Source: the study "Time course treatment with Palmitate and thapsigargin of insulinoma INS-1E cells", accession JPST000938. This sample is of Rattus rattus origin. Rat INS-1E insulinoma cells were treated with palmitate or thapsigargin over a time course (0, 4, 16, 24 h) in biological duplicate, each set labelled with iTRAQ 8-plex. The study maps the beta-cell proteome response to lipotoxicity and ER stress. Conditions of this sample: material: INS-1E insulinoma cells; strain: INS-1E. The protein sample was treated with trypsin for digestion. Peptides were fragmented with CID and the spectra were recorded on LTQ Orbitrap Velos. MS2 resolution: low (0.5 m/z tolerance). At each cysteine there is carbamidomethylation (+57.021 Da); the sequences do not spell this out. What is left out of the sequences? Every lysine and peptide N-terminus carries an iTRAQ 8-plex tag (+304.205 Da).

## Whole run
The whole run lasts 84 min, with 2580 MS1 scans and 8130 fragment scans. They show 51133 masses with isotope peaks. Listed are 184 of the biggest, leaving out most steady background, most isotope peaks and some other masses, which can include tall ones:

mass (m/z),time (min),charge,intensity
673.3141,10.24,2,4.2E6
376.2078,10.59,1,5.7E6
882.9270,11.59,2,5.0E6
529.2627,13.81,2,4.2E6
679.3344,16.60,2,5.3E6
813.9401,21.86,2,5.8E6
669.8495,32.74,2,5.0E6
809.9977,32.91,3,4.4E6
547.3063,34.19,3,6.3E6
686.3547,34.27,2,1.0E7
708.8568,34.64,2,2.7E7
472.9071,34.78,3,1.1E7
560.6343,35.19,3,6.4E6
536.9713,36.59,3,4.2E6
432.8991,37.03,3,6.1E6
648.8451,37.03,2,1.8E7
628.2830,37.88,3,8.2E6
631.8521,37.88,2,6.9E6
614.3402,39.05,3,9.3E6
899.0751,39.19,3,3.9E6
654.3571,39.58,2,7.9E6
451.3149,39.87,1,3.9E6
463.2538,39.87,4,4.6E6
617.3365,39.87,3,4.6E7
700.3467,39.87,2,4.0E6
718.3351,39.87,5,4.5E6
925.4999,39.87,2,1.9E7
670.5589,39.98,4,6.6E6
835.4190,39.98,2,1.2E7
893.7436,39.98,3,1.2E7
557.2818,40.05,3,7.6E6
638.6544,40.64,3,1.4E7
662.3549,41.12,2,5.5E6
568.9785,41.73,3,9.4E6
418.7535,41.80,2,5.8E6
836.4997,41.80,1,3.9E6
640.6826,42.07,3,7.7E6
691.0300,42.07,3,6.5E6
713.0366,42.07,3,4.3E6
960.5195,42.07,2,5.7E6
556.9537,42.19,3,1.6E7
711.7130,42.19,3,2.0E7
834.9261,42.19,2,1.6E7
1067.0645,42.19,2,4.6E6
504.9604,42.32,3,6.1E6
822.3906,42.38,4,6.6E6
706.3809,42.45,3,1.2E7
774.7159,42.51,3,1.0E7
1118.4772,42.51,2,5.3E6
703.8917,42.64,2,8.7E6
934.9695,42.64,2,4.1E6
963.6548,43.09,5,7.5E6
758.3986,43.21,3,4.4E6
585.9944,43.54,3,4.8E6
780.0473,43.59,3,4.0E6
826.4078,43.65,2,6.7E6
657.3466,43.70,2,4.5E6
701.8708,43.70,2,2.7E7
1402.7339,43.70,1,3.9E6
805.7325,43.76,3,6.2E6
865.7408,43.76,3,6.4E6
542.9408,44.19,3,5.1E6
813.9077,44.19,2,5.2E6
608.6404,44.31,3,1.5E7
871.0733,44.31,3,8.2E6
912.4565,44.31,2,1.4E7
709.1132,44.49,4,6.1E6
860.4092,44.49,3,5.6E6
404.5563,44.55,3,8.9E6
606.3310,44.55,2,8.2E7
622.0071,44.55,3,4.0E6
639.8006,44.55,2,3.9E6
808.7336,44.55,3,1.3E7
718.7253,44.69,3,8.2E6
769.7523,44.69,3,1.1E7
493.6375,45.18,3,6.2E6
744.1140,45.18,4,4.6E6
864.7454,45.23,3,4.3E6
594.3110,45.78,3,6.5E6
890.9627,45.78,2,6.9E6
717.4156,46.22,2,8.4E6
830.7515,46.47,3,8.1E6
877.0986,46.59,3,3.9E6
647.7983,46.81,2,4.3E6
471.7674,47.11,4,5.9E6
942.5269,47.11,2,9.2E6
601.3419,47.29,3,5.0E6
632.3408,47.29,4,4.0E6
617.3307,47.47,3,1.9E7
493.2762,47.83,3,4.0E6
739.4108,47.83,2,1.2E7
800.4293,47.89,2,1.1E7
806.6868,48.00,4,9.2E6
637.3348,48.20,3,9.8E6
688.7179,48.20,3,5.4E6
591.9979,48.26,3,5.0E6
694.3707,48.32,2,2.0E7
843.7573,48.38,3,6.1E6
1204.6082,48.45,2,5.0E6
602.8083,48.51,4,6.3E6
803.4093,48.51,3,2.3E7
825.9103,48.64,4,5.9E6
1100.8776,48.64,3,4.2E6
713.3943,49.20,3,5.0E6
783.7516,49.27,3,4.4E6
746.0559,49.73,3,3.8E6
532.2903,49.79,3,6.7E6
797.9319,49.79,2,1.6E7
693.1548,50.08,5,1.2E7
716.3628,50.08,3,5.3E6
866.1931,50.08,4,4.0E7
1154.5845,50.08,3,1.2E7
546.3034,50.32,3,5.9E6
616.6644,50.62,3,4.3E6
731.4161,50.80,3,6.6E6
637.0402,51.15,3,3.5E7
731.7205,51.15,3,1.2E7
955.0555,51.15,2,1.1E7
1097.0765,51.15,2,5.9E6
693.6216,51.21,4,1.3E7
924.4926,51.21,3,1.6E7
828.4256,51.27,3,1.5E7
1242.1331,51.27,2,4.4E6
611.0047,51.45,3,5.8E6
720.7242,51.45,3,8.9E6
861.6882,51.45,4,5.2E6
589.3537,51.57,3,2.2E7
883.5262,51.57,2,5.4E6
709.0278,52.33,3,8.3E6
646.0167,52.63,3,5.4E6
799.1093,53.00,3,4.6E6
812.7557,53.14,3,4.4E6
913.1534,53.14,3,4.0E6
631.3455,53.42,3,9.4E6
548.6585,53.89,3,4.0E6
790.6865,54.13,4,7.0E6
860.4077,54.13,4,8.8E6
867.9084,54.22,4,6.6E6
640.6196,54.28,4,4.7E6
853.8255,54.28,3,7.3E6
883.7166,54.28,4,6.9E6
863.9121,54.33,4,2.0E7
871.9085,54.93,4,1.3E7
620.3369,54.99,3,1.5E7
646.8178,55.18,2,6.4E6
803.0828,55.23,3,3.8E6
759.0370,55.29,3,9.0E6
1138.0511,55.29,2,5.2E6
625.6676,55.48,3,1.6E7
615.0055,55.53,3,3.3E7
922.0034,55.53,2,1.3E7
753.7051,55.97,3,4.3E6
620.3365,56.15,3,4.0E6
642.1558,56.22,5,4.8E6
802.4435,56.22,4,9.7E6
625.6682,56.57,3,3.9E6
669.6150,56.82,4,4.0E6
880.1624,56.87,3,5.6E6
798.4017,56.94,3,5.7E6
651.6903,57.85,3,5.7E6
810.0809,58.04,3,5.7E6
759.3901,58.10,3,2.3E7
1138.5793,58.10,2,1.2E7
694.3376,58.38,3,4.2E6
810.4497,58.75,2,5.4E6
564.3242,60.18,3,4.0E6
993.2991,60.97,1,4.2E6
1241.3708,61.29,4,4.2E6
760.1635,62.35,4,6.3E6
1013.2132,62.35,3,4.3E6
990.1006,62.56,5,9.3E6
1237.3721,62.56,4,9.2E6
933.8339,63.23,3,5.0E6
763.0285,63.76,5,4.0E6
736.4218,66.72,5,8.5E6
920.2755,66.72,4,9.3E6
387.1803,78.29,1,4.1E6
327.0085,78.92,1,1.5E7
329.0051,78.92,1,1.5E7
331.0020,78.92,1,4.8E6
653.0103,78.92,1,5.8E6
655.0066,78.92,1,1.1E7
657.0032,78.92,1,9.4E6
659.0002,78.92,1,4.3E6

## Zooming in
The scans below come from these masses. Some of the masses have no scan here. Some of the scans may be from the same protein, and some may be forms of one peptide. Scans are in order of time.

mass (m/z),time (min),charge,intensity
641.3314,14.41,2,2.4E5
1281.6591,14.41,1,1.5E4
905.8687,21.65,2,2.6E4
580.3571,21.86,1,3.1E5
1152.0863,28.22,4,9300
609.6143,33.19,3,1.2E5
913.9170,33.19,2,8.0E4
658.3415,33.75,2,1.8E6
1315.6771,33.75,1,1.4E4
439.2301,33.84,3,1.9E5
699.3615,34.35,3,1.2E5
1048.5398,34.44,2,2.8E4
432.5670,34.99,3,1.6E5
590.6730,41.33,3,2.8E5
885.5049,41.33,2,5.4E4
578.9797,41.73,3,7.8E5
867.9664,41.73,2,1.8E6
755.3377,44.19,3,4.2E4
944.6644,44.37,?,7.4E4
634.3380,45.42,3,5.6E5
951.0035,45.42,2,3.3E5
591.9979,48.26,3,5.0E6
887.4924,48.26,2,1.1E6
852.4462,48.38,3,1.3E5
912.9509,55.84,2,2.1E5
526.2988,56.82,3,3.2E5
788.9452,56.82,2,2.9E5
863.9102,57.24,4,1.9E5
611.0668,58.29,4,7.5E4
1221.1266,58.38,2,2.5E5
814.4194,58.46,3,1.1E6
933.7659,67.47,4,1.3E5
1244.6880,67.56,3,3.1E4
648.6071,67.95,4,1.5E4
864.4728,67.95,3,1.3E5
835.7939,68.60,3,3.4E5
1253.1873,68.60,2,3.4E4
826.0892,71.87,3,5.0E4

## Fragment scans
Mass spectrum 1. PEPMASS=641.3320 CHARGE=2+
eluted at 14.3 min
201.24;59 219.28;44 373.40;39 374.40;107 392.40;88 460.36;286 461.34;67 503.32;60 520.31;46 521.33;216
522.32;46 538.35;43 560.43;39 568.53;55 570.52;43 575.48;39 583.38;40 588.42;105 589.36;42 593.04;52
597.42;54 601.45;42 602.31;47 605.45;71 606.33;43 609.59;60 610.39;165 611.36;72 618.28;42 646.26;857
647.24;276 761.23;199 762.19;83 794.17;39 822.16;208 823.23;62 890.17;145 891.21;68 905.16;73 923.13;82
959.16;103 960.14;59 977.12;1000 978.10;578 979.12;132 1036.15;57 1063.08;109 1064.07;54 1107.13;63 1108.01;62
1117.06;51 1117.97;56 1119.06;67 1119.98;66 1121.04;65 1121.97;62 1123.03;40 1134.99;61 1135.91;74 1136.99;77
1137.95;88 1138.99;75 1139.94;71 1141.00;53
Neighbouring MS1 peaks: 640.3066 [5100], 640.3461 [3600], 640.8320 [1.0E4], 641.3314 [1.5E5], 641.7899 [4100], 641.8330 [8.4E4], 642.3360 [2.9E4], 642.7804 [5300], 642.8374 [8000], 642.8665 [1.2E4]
Hits:
#1 SEDGETLAR: 99%
Source protein: small monomeric GTPase (Rab37, A0A8I6ALE4, Rattus norvegicus)
Explained peaks: 646.26: y6, 460.36: y4, 647.24: y6+i, 521.33: b2, 822.16: b5, 761.23: y7, 890.17: y8, 392.40: b1, 762.19: y7+i, 923.13: b6, 891.21: y8+i, 461.34: y4+i, 823.23: b5+i, 503.32: b2-H2O, 522.32: b2+i, 618.28: b3-H2O

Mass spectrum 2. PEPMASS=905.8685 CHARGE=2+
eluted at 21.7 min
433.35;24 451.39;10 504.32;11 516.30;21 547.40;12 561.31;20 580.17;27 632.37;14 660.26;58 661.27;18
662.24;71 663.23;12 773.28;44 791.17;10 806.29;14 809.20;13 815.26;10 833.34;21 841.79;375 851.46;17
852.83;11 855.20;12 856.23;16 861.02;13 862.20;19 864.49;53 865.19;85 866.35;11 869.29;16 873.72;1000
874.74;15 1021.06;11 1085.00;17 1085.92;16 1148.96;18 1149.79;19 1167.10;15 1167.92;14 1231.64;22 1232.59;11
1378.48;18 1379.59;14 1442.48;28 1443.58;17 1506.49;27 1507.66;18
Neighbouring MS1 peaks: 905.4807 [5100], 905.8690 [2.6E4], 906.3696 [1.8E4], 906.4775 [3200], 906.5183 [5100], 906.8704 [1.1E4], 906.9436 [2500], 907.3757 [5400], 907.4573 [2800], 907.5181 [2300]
Hits:
#1 GANDFM(ox)CDEM(ox)ER: 90%
Source protein: T-complex protein 1 subunit alpha (Tcp1, P28480, Rattus norvegicus)
Explained peaks: 662.24: b4, 580.17: y4, 433.35: b2, 1231.64: b8, 663.23: b4+i, 1232.59: b8+i

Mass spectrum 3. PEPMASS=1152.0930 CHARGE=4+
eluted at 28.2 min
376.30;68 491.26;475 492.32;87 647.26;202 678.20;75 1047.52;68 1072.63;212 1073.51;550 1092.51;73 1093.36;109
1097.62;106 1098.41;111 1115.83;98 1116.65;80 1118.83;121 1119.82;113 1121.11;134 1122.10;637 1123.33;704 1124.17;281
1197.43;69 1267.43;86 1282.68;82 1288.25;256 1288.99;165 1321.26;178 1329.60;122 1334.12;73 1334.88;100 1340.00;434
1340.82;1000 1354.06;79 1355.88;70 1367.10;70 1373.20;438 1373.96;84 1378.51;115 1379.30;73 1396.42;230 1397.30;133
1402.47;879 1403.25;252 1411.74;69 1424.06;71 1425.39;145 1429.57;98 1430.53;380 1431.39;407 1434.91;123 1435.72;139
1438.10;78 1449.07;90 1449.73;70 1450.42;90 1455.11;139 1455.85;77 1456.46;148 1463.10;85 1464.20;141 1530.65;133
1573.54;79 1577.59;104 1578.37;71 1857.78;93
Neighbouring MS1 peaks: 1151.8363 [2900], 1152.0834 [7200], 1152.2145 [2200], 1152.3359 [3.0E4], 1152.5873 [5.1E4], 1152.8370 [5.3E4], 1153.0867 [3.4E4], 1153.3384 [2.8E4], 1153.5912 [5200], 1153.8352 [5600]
Hits: unknown

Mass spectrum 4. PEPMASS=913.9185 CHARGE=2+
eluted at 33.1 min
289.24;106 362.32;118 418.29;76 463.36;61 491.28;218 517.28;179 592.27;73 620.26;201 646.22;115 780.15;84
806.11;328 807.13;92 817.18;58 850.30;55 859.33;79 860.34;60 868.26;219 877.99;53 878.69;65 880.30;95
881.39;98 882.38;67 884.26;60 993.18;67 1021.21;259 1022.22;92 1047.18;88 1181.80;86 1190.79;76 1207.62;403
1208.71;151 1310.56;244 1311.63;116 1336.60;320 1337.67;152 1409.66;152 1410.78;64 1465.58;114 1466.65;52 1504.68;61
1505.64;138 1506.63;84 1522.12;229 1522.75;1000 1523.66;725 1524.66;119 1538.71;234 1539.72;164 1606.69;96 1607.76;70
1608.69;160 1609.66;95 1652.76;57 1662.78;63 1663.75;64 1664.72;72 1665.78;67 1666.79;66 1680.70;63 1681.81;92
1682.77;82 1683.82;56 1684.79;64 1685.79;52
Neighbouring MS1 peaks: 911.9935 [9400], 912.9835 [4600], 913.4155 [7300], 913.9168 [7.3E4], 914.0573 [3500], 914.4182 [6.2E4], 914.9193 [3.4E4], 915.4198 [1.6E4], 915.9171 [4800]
Hits:
#1 GEECQLCEVENR: 99%
Source protein: Attractin (Atrn, Q99J86, Rattus norvegicus)
Explained peaks: 1207.62: y9, 806.11: y6, 1336.60: y10, 1310.56: b8, 1538.71: b10, 491.28: b2, 620.26: b3, 517.28: y4, 1539.72: b10+i, 1409.66: b9, 1337.67: y10+i, 1208.71: y9+i, 362.32: b1, 1311.63: b8+i, 646.22: y5, 1465.58: y11, 289.24: y2, 880.30: a5, 807.13: y6+i, 780.15: b4, 418.29: y3, 592.27: a3, 1410.78: b9+i, 463.36: a2, 1652.76: b11, 1466.65: y11+i

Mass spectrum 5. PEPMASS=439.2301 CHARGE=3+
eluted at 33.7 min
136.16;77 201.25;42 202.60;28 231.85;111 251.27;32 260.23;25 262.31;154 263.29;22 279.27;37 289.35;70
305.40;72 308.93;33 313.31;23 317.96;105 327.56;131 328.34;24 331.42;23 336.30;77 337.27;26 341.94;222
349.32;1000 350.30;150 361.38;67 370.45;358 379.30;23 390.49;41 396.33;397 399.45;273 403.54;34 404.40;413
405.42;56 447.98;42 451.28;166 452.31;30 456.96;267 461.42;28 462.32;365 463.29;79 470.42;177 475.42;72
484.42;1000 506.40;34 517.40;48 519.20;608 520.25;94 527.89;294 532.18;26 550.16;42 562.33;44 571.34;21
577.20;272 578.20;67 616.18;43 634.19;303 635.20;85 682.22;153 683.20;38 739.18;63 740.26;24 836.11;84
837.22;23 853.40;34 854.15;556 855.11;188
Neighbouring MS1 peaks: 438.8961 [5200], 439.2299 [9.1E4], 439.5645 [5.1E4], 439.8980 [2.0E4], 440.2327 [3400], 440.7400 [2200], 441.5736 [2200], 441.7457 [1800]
Hits:
#1 VDYGDISSR: 99%
Source protein: Polypeptide N-acetylgalactosaminyltransferase 1 (Galnt1, Q10473, Rattus norvegicus)
Explained peaks: 349.32: y3, 484.42: b6²⁺, 519.20: b2, 854.15: b5, 404.40: b1, 462.32: y4, 370.45: b4²⁺, 634.19: y6, 527.89: b7²⁺, 399.45: y7²⁺, 577.20: y5, 456.96: y8²⁺, 855.11: b5+i, 262.31: y2, 682.22: b3, 350.30: y3+i, 231.85: y4²⁺, 317.96: y6²⁺, 520.25: b2+i, 635.20: y6+i, 463.29: y4+i, 578.20: y5+i, 739.18: b4, 405.42: b1+i, 683.20: b3+i, 740.26: b4+i, 571.34: b8²⁺

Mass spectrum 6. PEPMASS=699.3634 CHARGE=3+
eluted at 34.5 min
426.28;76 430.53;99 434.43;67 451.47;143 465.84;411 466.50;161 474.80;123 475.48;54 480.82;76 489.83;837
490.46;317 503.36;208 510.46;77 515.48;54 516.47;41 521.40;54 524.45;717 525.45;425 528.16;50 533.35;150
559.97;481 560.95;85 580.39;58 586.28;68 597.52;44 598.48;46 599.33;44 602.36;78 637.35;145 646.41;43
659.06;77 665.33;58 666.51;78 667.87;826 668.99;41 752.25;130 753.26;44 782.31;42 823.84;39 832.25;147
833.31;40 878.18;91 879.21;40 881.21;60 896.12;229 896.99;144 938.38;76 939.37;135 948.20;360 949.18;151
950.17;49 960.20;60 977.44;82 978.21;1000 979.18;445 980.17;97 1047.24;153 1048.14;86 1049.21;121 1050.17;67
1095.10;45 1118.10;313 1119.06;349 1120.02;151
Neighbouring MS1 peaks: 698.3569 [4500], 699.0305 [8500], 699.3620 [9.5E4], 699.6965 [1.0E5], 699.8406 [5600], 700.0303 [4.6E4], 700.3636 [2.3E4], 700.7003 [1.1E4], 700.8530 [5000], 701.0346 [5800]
Hits:
#1 EVCPSAVAPEDGEK: 99%
Source protein: Autophagy protein 5 (Atg5, Q3MQ06, Rattus norvegicus)
Explained peaks: 978.21: y6, 489.83: y6²⁺, 524.45: b7²⁺, 559.97: b8²⁺, 979.18: y6+i, 948.20: b6, 1047.24: b7, 949.18: b6+i, 533.35: b2, 832.25: y13²⁺, 637.35: y3, 752.25: y4, 474.80: b6²⁺, 1049.21: y7, 1048.14: b7+i, 1050.17: y7+i, 881.21: y5, 580.39: y2, 753.26: y4+i, 782.31: y12²⁺

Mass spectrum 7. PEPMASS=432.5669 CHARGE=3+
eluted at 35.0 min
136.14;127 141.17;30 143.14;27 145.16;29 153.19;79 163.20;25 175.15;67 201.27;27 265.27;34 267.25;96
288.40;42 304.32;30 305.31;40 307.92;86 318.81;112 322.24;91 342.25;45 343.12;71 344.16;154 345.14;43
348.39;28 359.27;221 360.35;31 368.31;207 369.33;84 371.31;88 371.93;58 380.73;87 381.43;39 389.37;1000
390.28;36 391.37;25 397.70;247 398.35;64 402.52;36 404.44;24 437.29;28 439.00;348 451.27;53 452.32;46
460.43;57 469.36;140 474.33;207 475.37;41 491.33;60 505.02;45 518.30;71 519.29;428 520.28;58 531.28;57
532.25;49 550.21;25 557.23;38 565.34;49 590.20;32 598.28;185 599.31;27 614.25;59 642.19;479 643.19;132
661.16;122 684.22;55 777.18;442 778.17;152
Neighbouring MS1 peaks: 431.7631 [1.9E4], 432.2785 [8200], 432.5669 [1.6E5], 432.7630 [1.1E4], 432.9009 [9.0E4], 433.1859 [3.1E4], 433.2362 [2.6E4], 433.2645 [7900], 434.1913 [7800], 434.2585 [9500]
Hits:
#1 DVMQETLR: 50%
#2 RGGGGGGGGGFR: 5%
Another sequence also explains some of the peaks.
Source protein: Uncharacterized protein (ENSRNOG00000064392, A0A8I6ACE9, Rattus norvegicus), if the peptide is right
Explained peaks under the best match: 389.37: y6²⁺ or y3, 777.18: y6, 519.29: b2, 439.00: y7²⁺, 518.30: y4, 175.15: y1, 520.28: b2+i

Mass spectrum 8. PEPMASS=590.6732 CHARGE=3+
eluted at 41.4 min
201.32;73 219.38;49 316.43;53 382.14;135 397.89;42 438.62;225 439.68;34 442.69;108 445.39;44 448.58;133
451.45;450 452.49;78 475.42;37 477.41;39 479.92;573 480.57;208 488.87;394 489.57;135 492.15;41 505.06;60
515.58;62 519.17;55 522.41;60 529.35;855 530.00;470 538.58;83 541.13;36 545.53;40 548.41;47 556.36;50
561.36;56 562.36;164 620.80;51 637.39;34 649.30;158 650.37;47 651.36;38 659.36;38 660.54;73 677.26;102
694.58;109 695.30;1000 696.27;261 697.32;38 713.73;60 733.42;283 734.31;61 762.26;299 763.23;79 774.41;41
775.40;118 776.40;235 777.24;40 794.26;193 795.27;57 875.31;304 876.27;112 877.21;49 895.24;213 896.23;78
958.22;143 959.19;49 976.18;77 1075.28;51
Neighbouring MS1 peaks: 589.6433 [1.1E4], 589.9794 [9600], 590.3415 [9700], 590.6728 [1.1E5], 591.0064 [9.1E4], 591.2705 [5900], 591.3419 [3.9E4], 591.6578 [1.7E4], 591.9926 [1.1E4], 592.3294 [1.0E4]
Hits:
#1 DTQLITVDEK: 99%
Source protein: NADH dehydrogenase [ubiquinone] iron-sulfur protein 4, mitochondrial (Ndufs4, Q5XIF3, Rattus norvegicus)
Explained peaks: 695.30: y3, 529.35: b7-H2O²⁺, 479.92: b6-H2O²⁺, 451.45: y1, 488.87: b6²⁺, 875.31: b5, 762.26: b4, 696.27: y3+i, 776.40: y4-H2O, 438.62: b5²⁺, 895.24: y5, 794.26: y4, 649.30: b3, 448.58: y5²⁺, 876.27: b5+i, 677.26: y3-H2O, 538.58: b7²⁺, 763.23: b4+i, 452.49: y1+i, 896.23: y5+i, 795.27: y4+i, 561.36: y7²⁺, 650.37: b3+i

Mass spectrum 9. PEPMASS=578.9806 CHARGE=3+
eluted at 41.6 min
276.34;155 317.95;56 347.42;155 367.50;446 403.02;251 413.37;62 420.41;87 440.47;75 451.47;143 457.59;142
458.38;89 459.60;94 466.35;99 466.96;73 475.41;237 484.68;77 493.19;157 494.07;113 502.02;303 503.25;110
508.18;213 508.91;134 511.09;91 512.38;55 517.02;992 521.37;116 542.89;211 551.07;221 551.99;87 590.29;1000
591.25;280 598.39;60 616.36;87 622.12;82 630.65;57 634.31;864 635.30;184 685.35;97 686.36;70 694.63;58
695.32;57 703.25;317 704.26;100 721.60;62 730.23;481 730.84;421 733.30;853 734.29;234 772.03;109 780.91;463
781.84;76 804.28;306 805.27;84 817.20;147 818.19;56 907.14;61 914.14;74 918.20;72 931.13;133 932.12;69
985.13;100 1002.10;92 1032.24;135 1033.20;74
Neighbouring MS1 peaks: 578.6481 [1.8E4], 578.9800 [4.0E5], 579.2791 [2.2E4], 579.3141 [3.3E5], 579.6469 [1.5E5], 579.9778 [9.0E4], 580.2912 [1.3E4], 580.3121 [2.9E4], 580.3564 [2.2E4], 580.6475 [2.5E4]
Hits:
#1 DTLVANNLDQATR: 99%
Source protein: Structural maintenance of chromosomes protein (Smc4, A0A8I5ZMN6, Rattus norvegicus)
Explained peaks: 590.29: y5, 517.02: b7²⁺, 634.31: b3, 733.30: b4, 730.23: b11²⁺, 780.91: b12²⁺, 703.25: y6, 804.28: b5, 502.02: y9²⁺, 591.25: y5+i, 475.41: y4, 734.29: b4+i, 635.30: b3+i, 276.34: y2, 817.20: y7, 521.37: b2, 772.03: b12-H2O²⁺, 704.26: y6+i, 466.35: y8²⁺, 459.60: b6²⁺, 616.36: b3-H2O, 805.27: b5+i, 818.19: y7+i

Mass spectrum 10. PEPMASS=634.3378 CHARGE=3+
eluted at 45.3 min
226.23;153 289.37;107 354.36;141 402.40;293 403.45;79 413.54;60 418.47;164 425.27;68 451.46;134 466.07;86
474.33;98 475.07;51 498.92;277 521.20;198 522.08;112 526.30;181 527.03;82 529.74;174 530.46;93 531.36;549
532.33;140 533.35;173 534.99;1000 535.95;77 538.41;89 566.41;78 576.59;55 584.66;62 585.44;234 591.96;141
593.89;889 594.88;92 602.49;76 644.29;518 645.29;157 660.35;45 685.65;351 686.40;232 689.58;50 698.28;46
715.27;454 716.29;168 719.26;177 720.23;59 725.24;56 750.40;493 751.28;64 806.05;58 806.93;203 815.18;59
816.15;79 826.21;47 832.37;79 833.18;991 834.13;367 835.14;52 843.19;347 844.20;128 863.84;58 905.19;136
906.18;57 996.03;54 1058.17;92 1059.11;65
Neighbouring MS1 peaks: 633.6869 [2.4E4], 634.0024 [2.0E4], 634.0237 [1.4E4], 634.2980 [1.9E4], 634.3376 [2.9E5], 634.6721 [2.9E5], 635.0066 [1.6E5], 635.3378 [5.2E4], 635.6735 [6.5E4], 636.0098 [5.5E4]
Hits:
#1 LDGENPQQALEINR: 99%
Source protein: Myosin XVB (Myo15b, D3ZUF0, Rattus norvegicus)
Explained peaks: 534.99: y9²⁺, 833.18: b5, 593.89: b8²⁺, 531.36: y4, 644.29: y5, 750.40: b11²⁺, 715.27: y6, 834.13: b5+i, 685.65: b10²⁺, 843.19: y7, 402.40: y3, 806.93: b12²⁺, 719.26: b4, 529.74: b7²⁺, 533.35: b2, 716.29: y6+i, 645.29: y5+i, 591.96: y10²⁺, 532.33: y4+i, 844.20: y7+i, 403.45: y3+i, 720.23: b4+i, 863.84: b13²⁺, 698.28: y6-NH3

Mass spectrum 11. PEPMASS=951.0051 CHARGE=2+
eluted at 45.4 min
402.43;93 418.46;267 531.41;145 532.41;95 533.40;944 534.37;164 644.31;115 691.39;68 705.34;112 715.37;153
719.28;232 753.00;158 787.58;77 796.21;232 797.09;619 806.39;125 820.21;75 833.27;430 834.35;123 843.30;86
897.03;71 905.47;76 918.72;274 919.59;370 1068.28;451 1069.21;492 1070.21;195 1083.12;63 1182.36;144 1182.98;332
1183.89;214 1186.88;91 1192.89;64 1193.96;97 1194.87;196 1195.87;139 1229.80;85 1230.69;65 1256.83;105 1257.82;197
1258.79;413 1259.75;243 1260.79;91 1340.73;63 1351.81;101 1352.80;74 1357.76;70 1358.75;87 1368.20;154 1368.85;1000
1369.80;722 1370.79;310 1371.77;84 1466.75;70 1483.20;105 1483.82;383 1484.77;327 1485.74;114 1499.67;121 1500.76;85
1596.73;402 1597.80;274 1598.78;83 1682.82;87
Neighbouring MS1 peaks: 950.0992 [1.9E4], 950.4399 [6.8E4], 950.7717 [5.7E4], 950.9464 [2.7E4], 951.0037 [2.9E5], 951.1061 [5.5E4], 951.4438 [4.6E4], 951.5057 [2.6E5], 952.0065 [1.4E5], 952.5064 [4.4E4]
The same neutral mass as scan 10, at another charge and at about the same time. Shared peaks include scan 10's b2, b4, b5, y3, y4, y5 and y6.
Hits:
#1 LDGENPQQALEINR: 99%
Source protein: Myosin XVB (Myo15b, D3ZUF0, Rattus norvegicus)
Explained peaks: 1368.85: y12, 533.40: b2, 1369.80: y12+i, 833.27: b5, 1483.82: y13, 1182.98: y10, 1484.77: y13+i, 418.46: b1, 719.28: b4, 1183.89: y10+i, 1257.82: b9, 534.37: b2+i, 715.37: y6, 531.41: y4, 834.35: b5+i, 1499.67: b11, 644.31: y5, 1351.81: y12-NH3, 402.43: y3, 1186.88: b8, 1500.76: b11+i, 1466.75: y13-NH3, 691.39: a4

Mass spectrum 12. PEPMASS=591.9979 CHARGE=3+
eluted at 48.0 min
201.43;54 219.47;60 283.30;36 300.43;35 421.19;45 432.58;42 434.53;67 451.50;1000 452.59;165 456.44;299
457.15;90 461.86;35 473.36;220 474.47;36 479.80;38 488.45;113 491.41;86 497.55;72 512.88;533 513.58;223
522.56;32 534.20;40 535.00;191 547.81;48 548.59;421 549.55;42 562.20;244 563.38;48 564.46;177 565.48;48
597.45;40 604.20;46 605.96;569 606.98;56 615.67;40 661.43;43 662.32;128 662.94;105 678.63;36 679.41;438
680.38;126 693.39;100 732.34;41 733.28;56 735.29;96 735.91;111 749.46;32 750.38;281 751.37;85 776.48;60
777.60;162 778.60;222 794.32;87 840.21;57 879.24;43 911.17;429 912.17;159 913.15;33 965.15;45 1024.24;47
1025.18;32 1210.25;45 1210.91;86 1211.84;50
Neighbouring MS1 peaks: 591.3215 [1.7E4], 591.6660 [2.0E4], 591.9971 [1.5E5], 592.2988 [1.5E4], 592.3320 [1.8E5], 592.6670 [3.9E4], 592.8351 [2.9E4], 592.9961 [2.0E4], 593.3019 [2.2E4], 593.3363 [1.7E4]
Hits:
#1 EYDQALADLK: 99%
Source protein: Peptidyl-prolyl cis-trans isomerase D (Ppid, Q6DGG0, Rattus norvegicus)
Explained peaks: 451.50: y1, 605.96: b8²⁺, 512.88: b6²⁺, 679.41: y3, 911.17: b5, 548.59: b7²⁺, 456.44: b5²⁺, 750.38: y4, 564.46: y2, 452.59: y1+i, 912.17: b5+i, 680.38: y3+i, 751.37: y4+i, 840.21: b4, 565.48: y2+i, 661.43: y3-H2O, 432.58: y5²⁺, 732.34: y4-H2O

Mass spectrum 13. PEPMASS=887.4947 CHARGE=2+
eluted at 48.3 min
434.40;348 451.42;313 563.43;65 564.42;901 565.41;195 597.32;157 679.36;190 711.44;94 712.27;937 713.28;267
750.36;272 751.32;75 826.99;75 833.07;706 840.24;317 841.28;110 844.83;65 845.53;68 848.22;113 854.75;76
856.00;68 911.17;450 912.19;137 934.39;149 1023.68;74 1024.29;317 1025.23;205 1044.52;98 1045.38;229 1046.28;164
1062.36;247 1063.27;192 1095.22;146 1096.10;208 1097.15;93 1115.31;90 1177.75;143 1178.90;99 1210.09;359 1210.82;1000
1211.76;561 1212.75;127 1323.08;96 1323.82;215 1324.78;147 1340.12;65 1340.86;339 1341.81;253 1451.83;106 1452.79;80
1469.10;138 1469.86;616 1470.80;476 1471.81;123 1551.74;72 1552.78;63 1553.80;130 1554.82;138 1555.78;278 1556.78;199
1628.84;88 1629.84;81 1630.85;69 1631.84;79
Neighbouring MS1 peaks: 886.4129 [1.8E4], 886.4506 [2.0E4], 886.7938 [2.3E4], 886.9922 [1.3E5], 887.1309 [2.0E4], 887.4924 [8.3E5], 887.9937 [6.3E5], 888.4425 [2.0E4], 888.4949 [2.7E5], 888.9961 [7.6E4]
The same neutral mass as scan 12, in a different charge state and at about the same time. The peaks in common include that scan's b4, b5, y1, y2, y3 and y4.
Hits:
#1 EYDQALADLK: 99%
Source protein: Peptidyl-prolyl cis-trans isomerase D (Ppid, Q6DGG0, Rattus norvegicus)
Explained peaks: 712.27: b3, 564.42: y2, 911.17: b5, 434.40: b1, 1340.86: y9, 840.24: b4, 1024.29: b6, 451.42: y1, 750.36: y4, 713.28: b3+i, 1341.81: y9+i, 1062.36: y7, 1323.82: b9 or y9-NH3, 1025.23: b6+i, 565.41: y2+i, 1063.27: y7+i, 679.36: y3, 597.32: b2, 934.39: y6, 1177.75: y8, 912.19: b5+i, 841.28: b4+i, 1178.90: y8+i, 1044.52: y7-H2O, 751.32: y4+i, 845.53: y5-H2O

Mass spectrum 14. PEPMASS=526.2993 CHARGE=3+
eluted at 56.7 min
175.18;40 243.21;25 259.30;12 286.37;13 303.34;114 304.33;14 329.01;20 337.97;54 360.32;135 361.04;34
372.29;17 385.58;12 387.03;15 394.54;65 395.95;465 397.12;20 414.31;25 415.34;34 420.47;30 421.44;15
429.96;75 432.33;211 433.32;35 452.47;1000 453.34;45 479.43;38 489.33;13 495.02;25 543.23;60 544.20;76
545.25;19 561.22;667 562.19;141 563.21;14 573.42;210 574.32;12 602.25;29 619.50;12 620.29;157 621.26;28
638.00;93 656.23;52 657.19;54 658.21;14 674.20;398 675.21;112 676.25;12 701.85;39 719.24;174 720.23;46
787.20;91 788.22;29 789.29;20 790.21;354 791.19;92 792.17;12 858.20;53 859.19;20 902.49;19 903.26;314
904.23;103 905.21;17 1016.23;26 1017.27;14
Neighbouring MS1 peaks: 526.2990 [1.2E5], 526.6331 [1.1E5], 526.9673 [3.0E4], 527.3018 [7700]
Hits:
#1 DSLVALLEEQR: 99%
Source protein: F-actin monooxygenase (Mical3, A0A8I6A4K7, Rattus norvegicus)
Explained peaks: 452.47: b6²⁺, 561.22: y4, 395.95: b5²⁺, 674.20: y5, 790.21: b5, 903.26: b6, 432.33: y3, 573.42: b8²⁺, 719.24: b4, 620.29: b3, 562.19: y4+i, 360.32: b4²⁺, 675.21: y5+i, 904.23: b6+i, 638.00: b9²⁺, 791.19: b5+i, 787.20: y6, 543.23: y4-H2O, 657.19: y5-NH3, 858.20: y7, 656.23: y5-H2O, 720.23: b4+i, 701.85: b10²⁺, 479.43: y8²⁺, 433.32: y3+i, 602.25: b3-H2O, 788.22: y6+i, 621.26: b3+i, 859.19: y7+i, 658.21: y5-NH3+i

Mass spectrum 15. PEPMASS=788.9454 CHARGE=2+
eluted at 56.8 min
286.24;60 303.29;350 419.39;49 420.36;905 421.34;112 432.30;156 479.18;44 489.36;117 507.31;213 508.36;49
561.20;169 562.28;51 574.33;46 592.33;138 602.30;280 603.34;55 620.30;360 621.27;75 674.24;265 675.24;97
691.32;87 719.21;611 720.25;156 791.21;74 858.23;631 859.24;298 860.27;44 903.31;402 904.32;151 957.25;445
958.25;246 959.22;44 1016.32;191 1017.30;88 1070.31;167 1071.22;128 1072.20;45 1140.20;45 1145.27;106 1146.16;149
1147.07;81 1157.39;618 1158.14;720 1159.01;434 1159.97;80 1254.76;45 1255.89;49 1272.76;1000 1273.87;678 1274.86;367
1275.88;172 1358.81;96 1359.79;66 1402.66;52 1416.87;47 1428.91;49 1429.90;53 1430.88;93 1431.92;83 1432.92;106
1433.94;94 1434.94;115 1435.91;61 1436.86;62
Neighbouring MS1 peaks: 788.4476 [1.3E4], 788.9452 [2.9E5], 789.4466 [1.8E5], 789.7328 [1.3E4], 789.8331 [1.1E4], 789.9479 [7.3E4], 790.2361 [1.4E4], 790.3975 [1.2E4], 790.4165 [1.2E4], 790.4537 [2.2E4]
Same neutral mass as scan 14, at another charge and at about the same time. The peaks in common include scan 14's b3, b4, b6, y3, y4, y5 and y7.
Hits:
#1 DSLVALLEEQR: 99%
Source protein: F-actin monooxygenase (Mical3, A0A8I6A4K7, Rattus norvegicus)
Explained peaks: 420.36: b1, 858.23: y7, 1157.39: y10, 719.21: b4, 957.25: y8, 903.31: b6, 620.30: b3, 303.29: y2, 859.24: y7+i, 602.30: b3-H2O, 674.24: y5, 958.25: y8+i, 507.31: b2, 1016.32: b7, 561.20: y4, 1070.31: y9, 432.30: y3, 720.25: b4+i, 904.32: b6+i, 592.33: a3, 1071.22: y9+i, 489.36: b2-H2O, 421.34: b1+i, 675.24: y5+i, 1017.30: b7+i, 691.32: a4, 621.27: b3+i, 286.24: y2-NH3, 603.34: b3-H2O+i, 1402.66: b10, 562.28: y4+i, 508.36: b2+i

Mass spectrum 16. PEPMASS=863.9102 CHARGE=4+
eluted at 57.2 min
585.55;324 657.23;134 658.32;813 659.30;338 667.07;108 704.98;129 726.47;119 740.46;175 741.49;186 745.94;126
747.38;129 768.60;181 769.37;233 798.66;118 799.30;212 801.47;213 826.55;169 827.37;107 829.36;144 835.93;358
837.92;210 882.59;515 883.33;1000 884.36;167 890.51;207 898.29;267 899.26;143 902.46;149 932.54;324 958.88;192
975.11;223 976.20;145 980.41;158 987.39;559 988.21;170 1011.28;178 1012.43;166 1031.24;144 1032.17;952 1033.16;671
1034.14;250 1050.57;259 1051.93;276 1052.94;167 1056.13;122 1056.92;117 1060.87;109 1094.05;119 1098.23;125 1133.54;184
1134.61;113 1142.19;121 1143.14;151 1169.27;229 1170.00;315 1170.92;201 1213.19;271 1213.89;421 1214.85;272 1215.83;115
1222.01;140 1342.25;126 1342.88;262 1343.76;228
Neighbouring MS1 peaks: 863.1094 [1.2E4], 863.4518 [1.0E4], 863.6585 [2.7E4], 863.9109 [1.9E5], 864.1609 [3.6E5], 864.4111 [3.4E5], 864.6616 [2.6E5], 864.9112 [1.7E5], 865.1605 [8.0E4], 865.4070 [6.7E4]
Hits: unknown

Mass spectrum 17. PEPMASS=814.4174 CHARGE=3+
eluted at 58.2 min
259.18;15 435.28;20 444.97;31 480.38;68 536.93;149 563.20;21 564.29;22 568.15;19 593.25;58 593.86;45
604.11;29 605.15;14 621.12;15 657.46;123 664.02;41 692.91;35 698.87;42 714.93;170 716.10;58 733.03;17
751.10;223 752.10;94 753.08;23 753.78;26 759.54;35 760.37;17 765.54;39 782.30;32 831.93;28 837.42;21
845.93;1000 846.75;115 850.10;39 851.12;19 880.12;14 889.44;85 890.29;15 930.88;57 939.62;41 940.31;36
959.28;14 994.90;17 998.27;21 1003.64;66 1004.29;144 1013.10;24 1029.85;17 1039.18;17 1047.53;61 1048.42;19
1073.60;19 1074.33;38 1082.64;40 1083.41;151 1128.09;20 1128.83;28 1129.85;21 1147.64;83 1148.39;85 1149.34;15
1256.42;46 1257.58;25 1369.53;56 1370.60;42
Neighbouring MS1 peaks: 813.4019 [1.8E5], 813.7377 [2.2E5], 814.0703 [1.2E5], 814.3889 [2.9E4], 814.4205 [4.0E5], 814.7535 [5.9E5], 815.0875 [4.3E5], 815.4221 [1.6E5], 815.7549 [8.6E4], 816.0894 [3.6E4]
Hits:
#1 RAEVQALLQDYVSTQSAEE: 99%
Source protein: Alanyl-tRNA editing protein Aarsd1 (Aarsd1, Q5XI97, Rattus norvegicus)
Explained peaks: 845.93: b12²⁺, 751.10: y7, 714.93: b10²⁺, 1083.41: b17²⁺, 536.93: b7²⁺, 1004.29: b15²⁺, 657.46: b9²⁺, 752.10: y7+i, 889.44: b13²⁺, 1147.64: b18²⁺, 480.38: b6²⁺, 1047.53: b16²⁺, 593.25: b8²⁺, 930.88: b14-H2O²⁺, 1369.53: y12, 1256.42: y11, 1370.60: y12+i, 664.02: y6, 850.10: y8, 1257.58: y11+i, 563.20: y5, 851.12: y8+i

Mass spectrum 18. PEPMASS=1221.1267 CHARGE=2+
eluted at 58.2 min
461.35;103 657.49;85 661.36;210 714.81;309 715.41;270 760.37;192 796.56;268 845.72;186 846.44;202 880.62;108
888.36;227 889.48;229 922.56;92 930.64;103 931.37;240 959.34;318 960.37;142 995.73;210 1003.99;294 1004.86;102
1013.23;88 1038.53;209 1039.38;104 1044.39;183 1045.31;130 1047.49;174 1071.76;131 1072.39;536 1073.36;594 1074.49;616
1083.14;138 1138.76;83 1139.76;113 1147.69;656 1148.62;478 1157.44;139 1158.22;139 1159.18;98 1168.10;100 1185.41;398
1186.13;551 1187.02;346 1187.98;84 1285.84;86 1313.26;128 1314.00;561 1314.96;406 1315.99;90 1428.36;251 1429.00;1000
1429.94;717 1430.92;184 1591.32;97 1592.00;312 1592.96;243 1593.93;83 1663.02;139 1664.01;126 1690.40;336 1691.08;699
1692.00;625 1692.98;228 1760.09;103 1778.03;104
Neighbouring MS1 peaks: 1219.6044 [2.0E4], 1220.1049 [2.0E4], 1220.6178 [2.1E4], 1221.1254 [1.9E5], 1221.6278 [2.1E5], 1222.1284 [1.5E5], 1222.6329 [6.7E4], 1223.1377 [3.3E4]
Hits:
#1 RAEVQALLQDYVSTQSAEE: 99%
Source protein: Alanyl-tRNA editing protein Aarsd1 (Aarsd1, Q5XI97, Rattus norvegicus)
Explained peaks: 1429.00: b10, 1429.94: b10+i, 1691.08: b12, 1147.69: b18²⁺, 1692.00: b12+i, 1314.00: b9, 1186.13: b8, 1314.96: b9+i, 1187.02: b8+i, 1592.00: b11, 796.56: b11²⁺, 1592.96: b11+i, 661.36: b3, 760.37: b4, 1663.02: a12, 1778.03: b13, 1760.09: b13-H2O, 461.35: b1, 657.49: b9²⁺

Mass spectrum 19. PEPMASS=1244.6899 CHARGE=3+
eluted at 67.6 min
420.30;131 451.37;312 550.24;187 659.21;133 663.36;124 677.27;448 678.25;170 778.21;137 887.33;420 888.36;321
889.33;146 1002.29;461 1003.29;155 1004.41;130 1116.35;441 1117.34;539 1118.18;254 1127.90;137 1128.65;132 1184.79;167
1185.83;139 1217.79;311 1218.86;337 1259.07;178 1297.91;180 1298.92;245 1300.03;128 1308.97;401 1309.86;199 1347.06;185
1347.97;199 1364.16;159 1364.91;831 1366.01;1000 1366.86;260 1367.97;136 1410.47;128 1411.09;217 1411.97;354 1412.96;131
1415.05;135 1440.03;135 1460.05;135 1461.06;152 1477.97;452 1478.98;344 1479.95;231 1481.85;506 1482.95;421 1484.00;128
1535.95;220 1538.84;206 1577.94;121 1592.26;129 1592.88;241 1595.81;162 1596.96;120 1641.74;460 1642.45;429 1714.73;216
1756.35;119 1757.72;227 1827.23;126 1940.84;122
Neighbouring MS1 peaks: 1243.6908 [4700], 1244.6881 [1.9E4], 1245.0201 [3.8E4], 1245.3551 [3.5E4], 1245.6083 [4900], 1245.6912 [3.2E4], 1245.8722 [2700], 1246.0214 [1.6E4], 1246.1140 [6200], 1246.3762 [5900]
Hits:
#1 DGSIPLPAEILAGGCAGGSQVIFTNPLEIVK: 99%
Source protein: Electrogenic aspartate/glutamate antiporter SLC25A12, mitochondrial (Slc25a12, F1LX07, Rattus norvegicus)
Explained peaks: 1366.01: b25²⁺, 1364.91: y9, 1481.85: b12, 1641.74: b30²⁺, 1477.97: y10, 677.27: b4, 1116.35: y7, 1482.95: b12+i, 887.33: b6, 1308.97: b24²⁺, 1478.98: y10+i, 451.37: y1, 1217.79: y8, 1538.84: b13, 550.24: y2, 1297.91: b10, 678.25: b4+i, 1184.79: b22²⁺ or b9, 1595.81: b14, 1127.90: b21²⁺, 420.30: b1, 1592.26: b29²⁺, 663.36: y3, 1940.84: b18, 1577.94: b14-H2O, 1596.96: b14+i

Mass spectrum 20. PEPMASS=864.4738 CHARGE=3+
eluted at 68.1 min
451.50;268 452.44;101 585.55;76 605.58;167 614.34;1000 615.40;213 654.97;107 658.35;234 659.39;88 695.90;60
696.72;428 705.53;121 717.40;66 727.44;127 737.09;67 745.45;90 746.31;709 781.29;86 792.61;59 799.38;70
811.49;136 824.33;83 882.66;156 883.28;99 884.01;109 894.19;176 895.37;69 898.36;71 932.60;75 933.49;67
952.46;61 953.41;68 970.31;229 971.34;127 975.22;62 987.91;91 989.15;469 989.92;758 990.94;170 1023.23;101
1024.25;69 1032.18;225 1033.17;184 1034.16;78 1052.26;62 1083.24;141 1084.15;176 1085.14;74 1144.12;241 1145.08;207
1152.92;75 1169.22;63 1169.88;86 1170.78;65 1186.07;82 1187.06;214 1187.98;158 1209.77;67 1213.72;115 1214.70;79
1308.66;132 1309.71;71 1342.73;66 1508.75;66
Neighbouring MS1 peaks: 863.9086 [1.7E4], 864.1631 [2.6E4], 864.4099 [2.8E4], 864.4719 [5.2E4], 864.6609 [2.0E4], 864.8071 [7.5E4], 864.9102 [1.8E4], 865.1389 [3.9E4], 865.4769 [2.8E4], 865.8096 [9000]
Hits:
#1 M(ox)TDLLEEGVTVIENIYK: 99%
Source protein: Syntaxin binding protein 3 (Stxbp3, Q99PV2, Rattus norvegicus)
Explained peaks: 614.34: y2, 989.92: b15²⁺, 746.31: b11-H2O²⁺, 696.72: b10-H2O²⁺, 451.50: y1, 970.31: y5, 615.40: y2+i, 605.58: b8²⁺, 811.49: b12²⁺, 1308.66: b9, 971.34: y5+i, 727.44: y3, 705.53: b10²⁺, 654.97: b9²⁺, 452.44: y1+i, 781.29: b4, 1309.71: b9+i, 1209.77: b8, 1508.75: b11, 952.46: y5-H2O

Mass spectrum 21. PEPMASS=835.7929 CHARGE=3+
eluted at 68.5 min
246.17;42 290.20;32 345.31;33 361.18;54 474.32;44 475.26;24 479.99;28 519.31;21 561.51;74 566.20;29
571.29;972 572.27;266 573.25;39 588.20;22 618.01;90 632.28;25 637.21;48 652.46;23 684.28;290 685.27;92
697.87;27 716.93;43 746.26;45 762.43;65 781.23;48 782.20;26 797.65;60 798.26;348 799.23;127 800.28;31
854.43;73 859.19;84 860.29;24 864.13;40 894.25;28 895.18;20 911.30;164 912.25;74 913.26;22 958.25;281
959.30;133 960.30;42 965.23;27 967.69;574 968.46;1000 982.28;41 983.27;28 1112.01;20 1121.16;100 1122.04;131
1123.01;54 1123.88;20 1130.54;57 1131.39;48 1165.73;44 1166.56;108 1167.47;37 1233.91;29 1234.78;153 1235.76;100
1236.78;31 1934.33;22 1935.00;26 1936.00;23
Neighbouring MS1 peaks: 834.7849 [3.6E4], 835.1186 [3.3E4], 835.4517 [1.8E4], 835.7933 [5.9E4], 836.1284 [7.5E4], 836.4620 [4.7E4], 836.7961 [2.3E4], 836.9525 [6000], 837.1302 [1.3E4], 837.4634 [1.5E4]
Hits:
#1 DVLNLVYLCEALNLPEVAR: 99%
Source protein: UDP-glucose 6-dehydrogenase (Ugdh, O70199, Rattus norvegicus)
Explained peaks: 968.46: b14²⁺, 571.29: y5, 798.26: y7, 684.28: y6, 958.25: b6, 572.27: y5+i, 911.30: y8 or b13²⁺, 1234.78: b8, 959.30: b6+i, 1122.04: b17-H2O²⁺ or b17-NH3²⁺, 799.23: y7+i, 1166.56: b18²⁺, 1235.76: b8+i, 685.27: y6+i, 618.01: b8²⁺, 859.19: b5, 854.43: b12²⁺, 762.43: b10²⁺, 1130.54: b17²⁺, 781.23: y7-NH3, 746.26: b4, 246.17: y2, 982.28: y9, 894.25: y8-NH3, 983.27: y9+i, 697.87: b9²⁺, 1935.00: b14, 782.20: y7-NH3+i, 632.28: b3, 860.29: b5+i, 1936.00: b14+i, 519.31: b2, 895.18: y8-NH3+i

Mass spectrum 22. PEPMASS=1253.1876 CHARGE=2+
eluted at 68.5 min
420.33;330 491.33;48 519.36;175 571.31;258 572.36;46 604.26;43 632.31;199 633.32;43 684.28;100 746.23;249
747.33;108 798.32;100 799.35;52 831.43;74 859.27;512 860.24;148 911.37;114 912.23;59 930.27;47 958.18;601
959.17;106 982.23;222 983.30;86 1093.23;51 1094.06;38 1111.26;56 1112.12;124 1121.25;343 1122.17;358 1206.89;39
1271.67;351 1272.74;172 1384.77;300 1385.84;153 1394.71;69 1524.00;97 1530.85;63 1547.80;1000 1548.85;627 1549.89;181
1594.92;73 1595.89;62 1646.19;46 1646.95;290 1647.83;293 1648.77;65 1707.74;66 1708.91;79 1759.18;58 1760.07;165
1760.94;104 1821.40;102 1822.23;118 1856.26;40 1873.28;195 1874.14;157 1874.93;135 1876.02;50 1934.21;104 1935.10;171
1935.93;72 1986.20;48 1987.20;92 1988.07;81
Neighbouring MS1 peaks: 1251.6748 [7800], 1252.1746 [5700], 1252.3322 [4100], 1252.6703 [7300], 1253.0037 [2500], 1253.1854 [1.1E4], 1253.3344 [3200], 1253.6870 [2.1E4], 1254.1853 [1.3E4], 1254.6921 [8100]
Same neutral mass as scan 21, in a different charge state and at about the same time. Recurring here: that scan's b2, b3, b4, b5, b14, y5, y6 and y7.
Hits:
#1 DVLNLVYLCEALNLPEVAR: 99%
Source protein: UDP-glucose 6-dehydrogenase (Ugdh, O70199, Rattus norvegicus)
Explained peaks: 1547.80: y13, 1548.85: y13+i, 859.27: b5, 1271.67: y11, 420.33: b1, 1384.77: y12, 1647.83: y14+i, 1646.95: y14, 571.31: y5, 746.23: b4, 632.31: b3, 519.36: b2, 1272.74: y11+i, 1935.10: b14, 1760.07: y15, 1385.84: y12+i, 860.24: b5+i, 911.37: y8, 747.33: b4+i, 1760.94: y15+i, 798.32: y7, 684.28: y6, 1524.00: b10, 1987.20: y17, 1988.07: y17+i, 1708.91: b12+i, 831.43: a5, 1594.92: b11, 1935.93: b14+i, 1394.71: b9, 1707.74: b12, 1530.85: y13-NH3, 1595.89: b11+i, 912.23: y8+i, 799.35: y7+i, 491.33: a2, 572.36: y5+i, 633.32: b3+i, 604.26: a3, 1206.89: a8

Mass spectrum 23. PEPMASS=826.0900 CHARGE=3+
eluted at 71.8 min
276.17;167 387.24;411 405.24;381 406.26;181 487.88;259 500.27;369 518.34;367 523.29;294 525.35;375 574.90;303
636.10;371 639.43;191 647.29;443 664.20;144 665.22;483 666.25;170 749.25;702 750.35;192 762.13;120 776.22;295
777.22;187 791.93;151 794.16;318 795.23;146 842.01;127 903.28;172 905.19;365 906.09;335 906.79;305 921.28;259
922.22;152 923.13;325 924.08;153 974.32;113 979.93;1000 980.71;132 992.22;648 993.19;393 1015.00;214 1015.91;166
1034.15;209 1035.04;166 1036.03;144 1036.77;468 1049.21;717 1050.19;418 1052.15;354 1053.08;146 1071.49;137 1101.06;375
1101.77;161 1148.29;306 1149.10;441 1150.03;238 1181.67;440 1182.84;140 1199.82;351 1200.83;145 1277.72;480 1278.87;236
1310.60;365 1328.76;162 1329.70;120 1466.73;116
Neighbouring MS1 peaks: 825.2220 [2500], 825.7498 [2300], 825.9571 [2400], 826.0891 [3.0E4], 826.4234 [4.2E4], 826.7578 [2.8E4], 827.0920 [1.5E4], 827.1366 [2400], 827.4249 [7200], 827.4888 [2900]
Hits:
#1 VGEGFEEETVDGRKCR: 95%
Source protein: Cellular retinoic acid-binding protein 1 (Crabp1, P62966, Rattus norvegicus)
Explained peaks: 749.25: y3-H2O or b11²⁺, 1036.77: y15²⁺, 518.34: y10³⁺, 905.19: y4-H2O or b6-H2O, 1052.15: b7, 923.13: y4 or b6, 794.16: b5, 776.22: b5-H2O, 1034.15: b7-H2O, 1035.04: b7-H2O+i, 1053.08: b7+i, 795.23: b5+i, 1071.49: b14²⁺, 842.01: y11²⁺

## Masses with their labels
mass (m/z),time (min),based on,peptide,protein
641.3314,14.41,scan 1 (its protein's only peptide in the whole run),SEDGETLAR,Rab37 (rests on one peptide)
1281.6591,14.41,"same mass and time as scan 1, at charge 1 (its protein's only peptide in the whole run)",SEDGETLAR,Rab37 (rests on one peptide)
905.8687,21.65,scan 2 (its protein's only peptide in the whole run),GANDFM(ox)CDEM(ox)ER,Tcp1 (rests on one peptide)
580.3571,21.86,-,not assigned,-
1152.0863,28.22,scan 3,not assigned,-
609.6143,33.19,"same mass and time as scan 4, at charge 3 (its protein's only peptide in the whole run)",GEECQLCEVENR,Atrn (rests on one peptide)
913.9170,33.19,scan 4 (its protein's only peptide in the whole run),GEECQLCEVENR,Atrn (rests on one peptide)
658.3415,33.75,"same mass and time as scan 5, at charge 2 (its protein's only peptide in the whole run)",VDYGDISSR,Galnt1 (rests on one peptide)
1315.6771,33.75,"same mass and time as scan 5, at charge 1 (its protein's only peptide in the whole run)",VDYGDISSR,Galnt1 (rests on one peptide)
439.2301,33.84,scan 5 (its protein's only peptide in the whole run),VDYGDISSR,Galnt1 (rests on one peptide)
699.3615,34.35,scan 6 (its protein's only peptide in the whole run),EVCPSAVAPEDGEK,Atg5 (rests on one peptide)
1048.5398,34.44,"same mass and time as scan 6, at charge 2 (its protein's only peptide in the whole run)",EVCPSAVAPEDGEK,Atg5 (rests on one peptide)
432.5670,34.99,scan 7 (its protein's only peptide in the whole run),DVMQETLR (uncertain),"Uncharacterized protein (A0A8I6ACE9), if the peptide is right (rests on one peptide)"
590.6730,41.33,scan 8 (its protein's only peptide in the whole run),DTQLITVDEK,Ndufs4 (rests on one peptide)
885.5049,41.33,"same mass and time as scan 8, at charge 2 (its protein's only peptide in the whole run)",DTQLITVDEK,Ndufs4 (rests on one peptide)
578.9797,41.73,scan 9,DTLVANNLDQATR,Smc4
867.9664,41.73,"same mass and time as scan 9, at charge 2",DTLVANNLDQATR,Smc4
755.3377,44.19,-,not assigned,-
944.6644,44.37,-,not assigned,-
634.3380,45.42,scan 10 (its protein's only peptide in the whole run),LDGENPQQALEINR,Myo15b (rests on one peptide)
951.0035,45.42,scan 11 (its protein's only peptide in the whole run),LDGENPQQALEINR,Myo15b (rests on one peptide)
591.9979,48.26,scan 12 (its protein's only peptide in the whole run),EYDQALADLK,Ppid (rests on one peptide)
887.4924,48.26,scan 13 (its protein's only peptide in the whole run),EYDQALADLK,Ppid (rests on one peptide)
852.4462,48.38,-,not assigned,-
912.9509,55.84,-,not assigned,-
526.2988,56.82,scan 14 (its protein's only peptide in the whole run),DSLVALLEEQR,Mical3 (rests on one peptide)
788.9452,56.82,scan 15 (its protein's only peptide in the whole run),DSLVALLEEQR,Mical3 (rests on one peptide)
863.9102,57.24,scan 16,not assigned,-
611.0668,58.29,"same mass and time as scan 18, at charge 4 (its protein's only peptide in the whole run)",RAEVQALLQDYVSTQSAEE,Aarsd1 (rests on one peptide)
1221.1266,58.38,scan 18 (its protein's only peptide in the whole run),RAEVQALLQDYVSTQSAEE,Aarsd1 (rests on one peptide)
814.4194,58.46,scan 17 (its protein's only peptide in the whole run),RAEVQALLQDYVSTQSAEE,Aarsd1 (rests on one peptide)
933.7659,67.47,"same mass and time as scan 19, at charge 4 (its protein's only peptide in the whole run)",DGSIPLPAEILAGGCAGGSQVIFTNPLEIVK,Slc25a12 (rests on one peptide)
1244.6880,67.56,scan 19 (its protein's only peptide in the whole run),DGSIPLPAEILAGGCAGGSQVIFTNPLEIVK,Slc25a12 (rests on one peptide)
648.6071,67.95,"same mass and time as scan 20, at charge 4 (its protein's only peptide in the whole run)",M(ox)TDLLEEGVTVIENIYK,Stxbp3 (rests on one peptide)
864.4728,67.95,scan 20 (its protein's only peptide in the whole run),M(ox)TDLLEEGVTVIENIYK,Stxbp3 (rests on one peptide)
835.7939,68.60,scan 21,DVLNLVYLCEALNLPEVAR,Ugdh
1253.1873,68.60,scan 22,DVLNLVYLCEALNLPEVAR,Ugdh
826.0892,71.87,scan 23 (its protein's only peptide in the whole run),VGEGFEEETVDGRKCR,Crabp1 (rests on one peptide)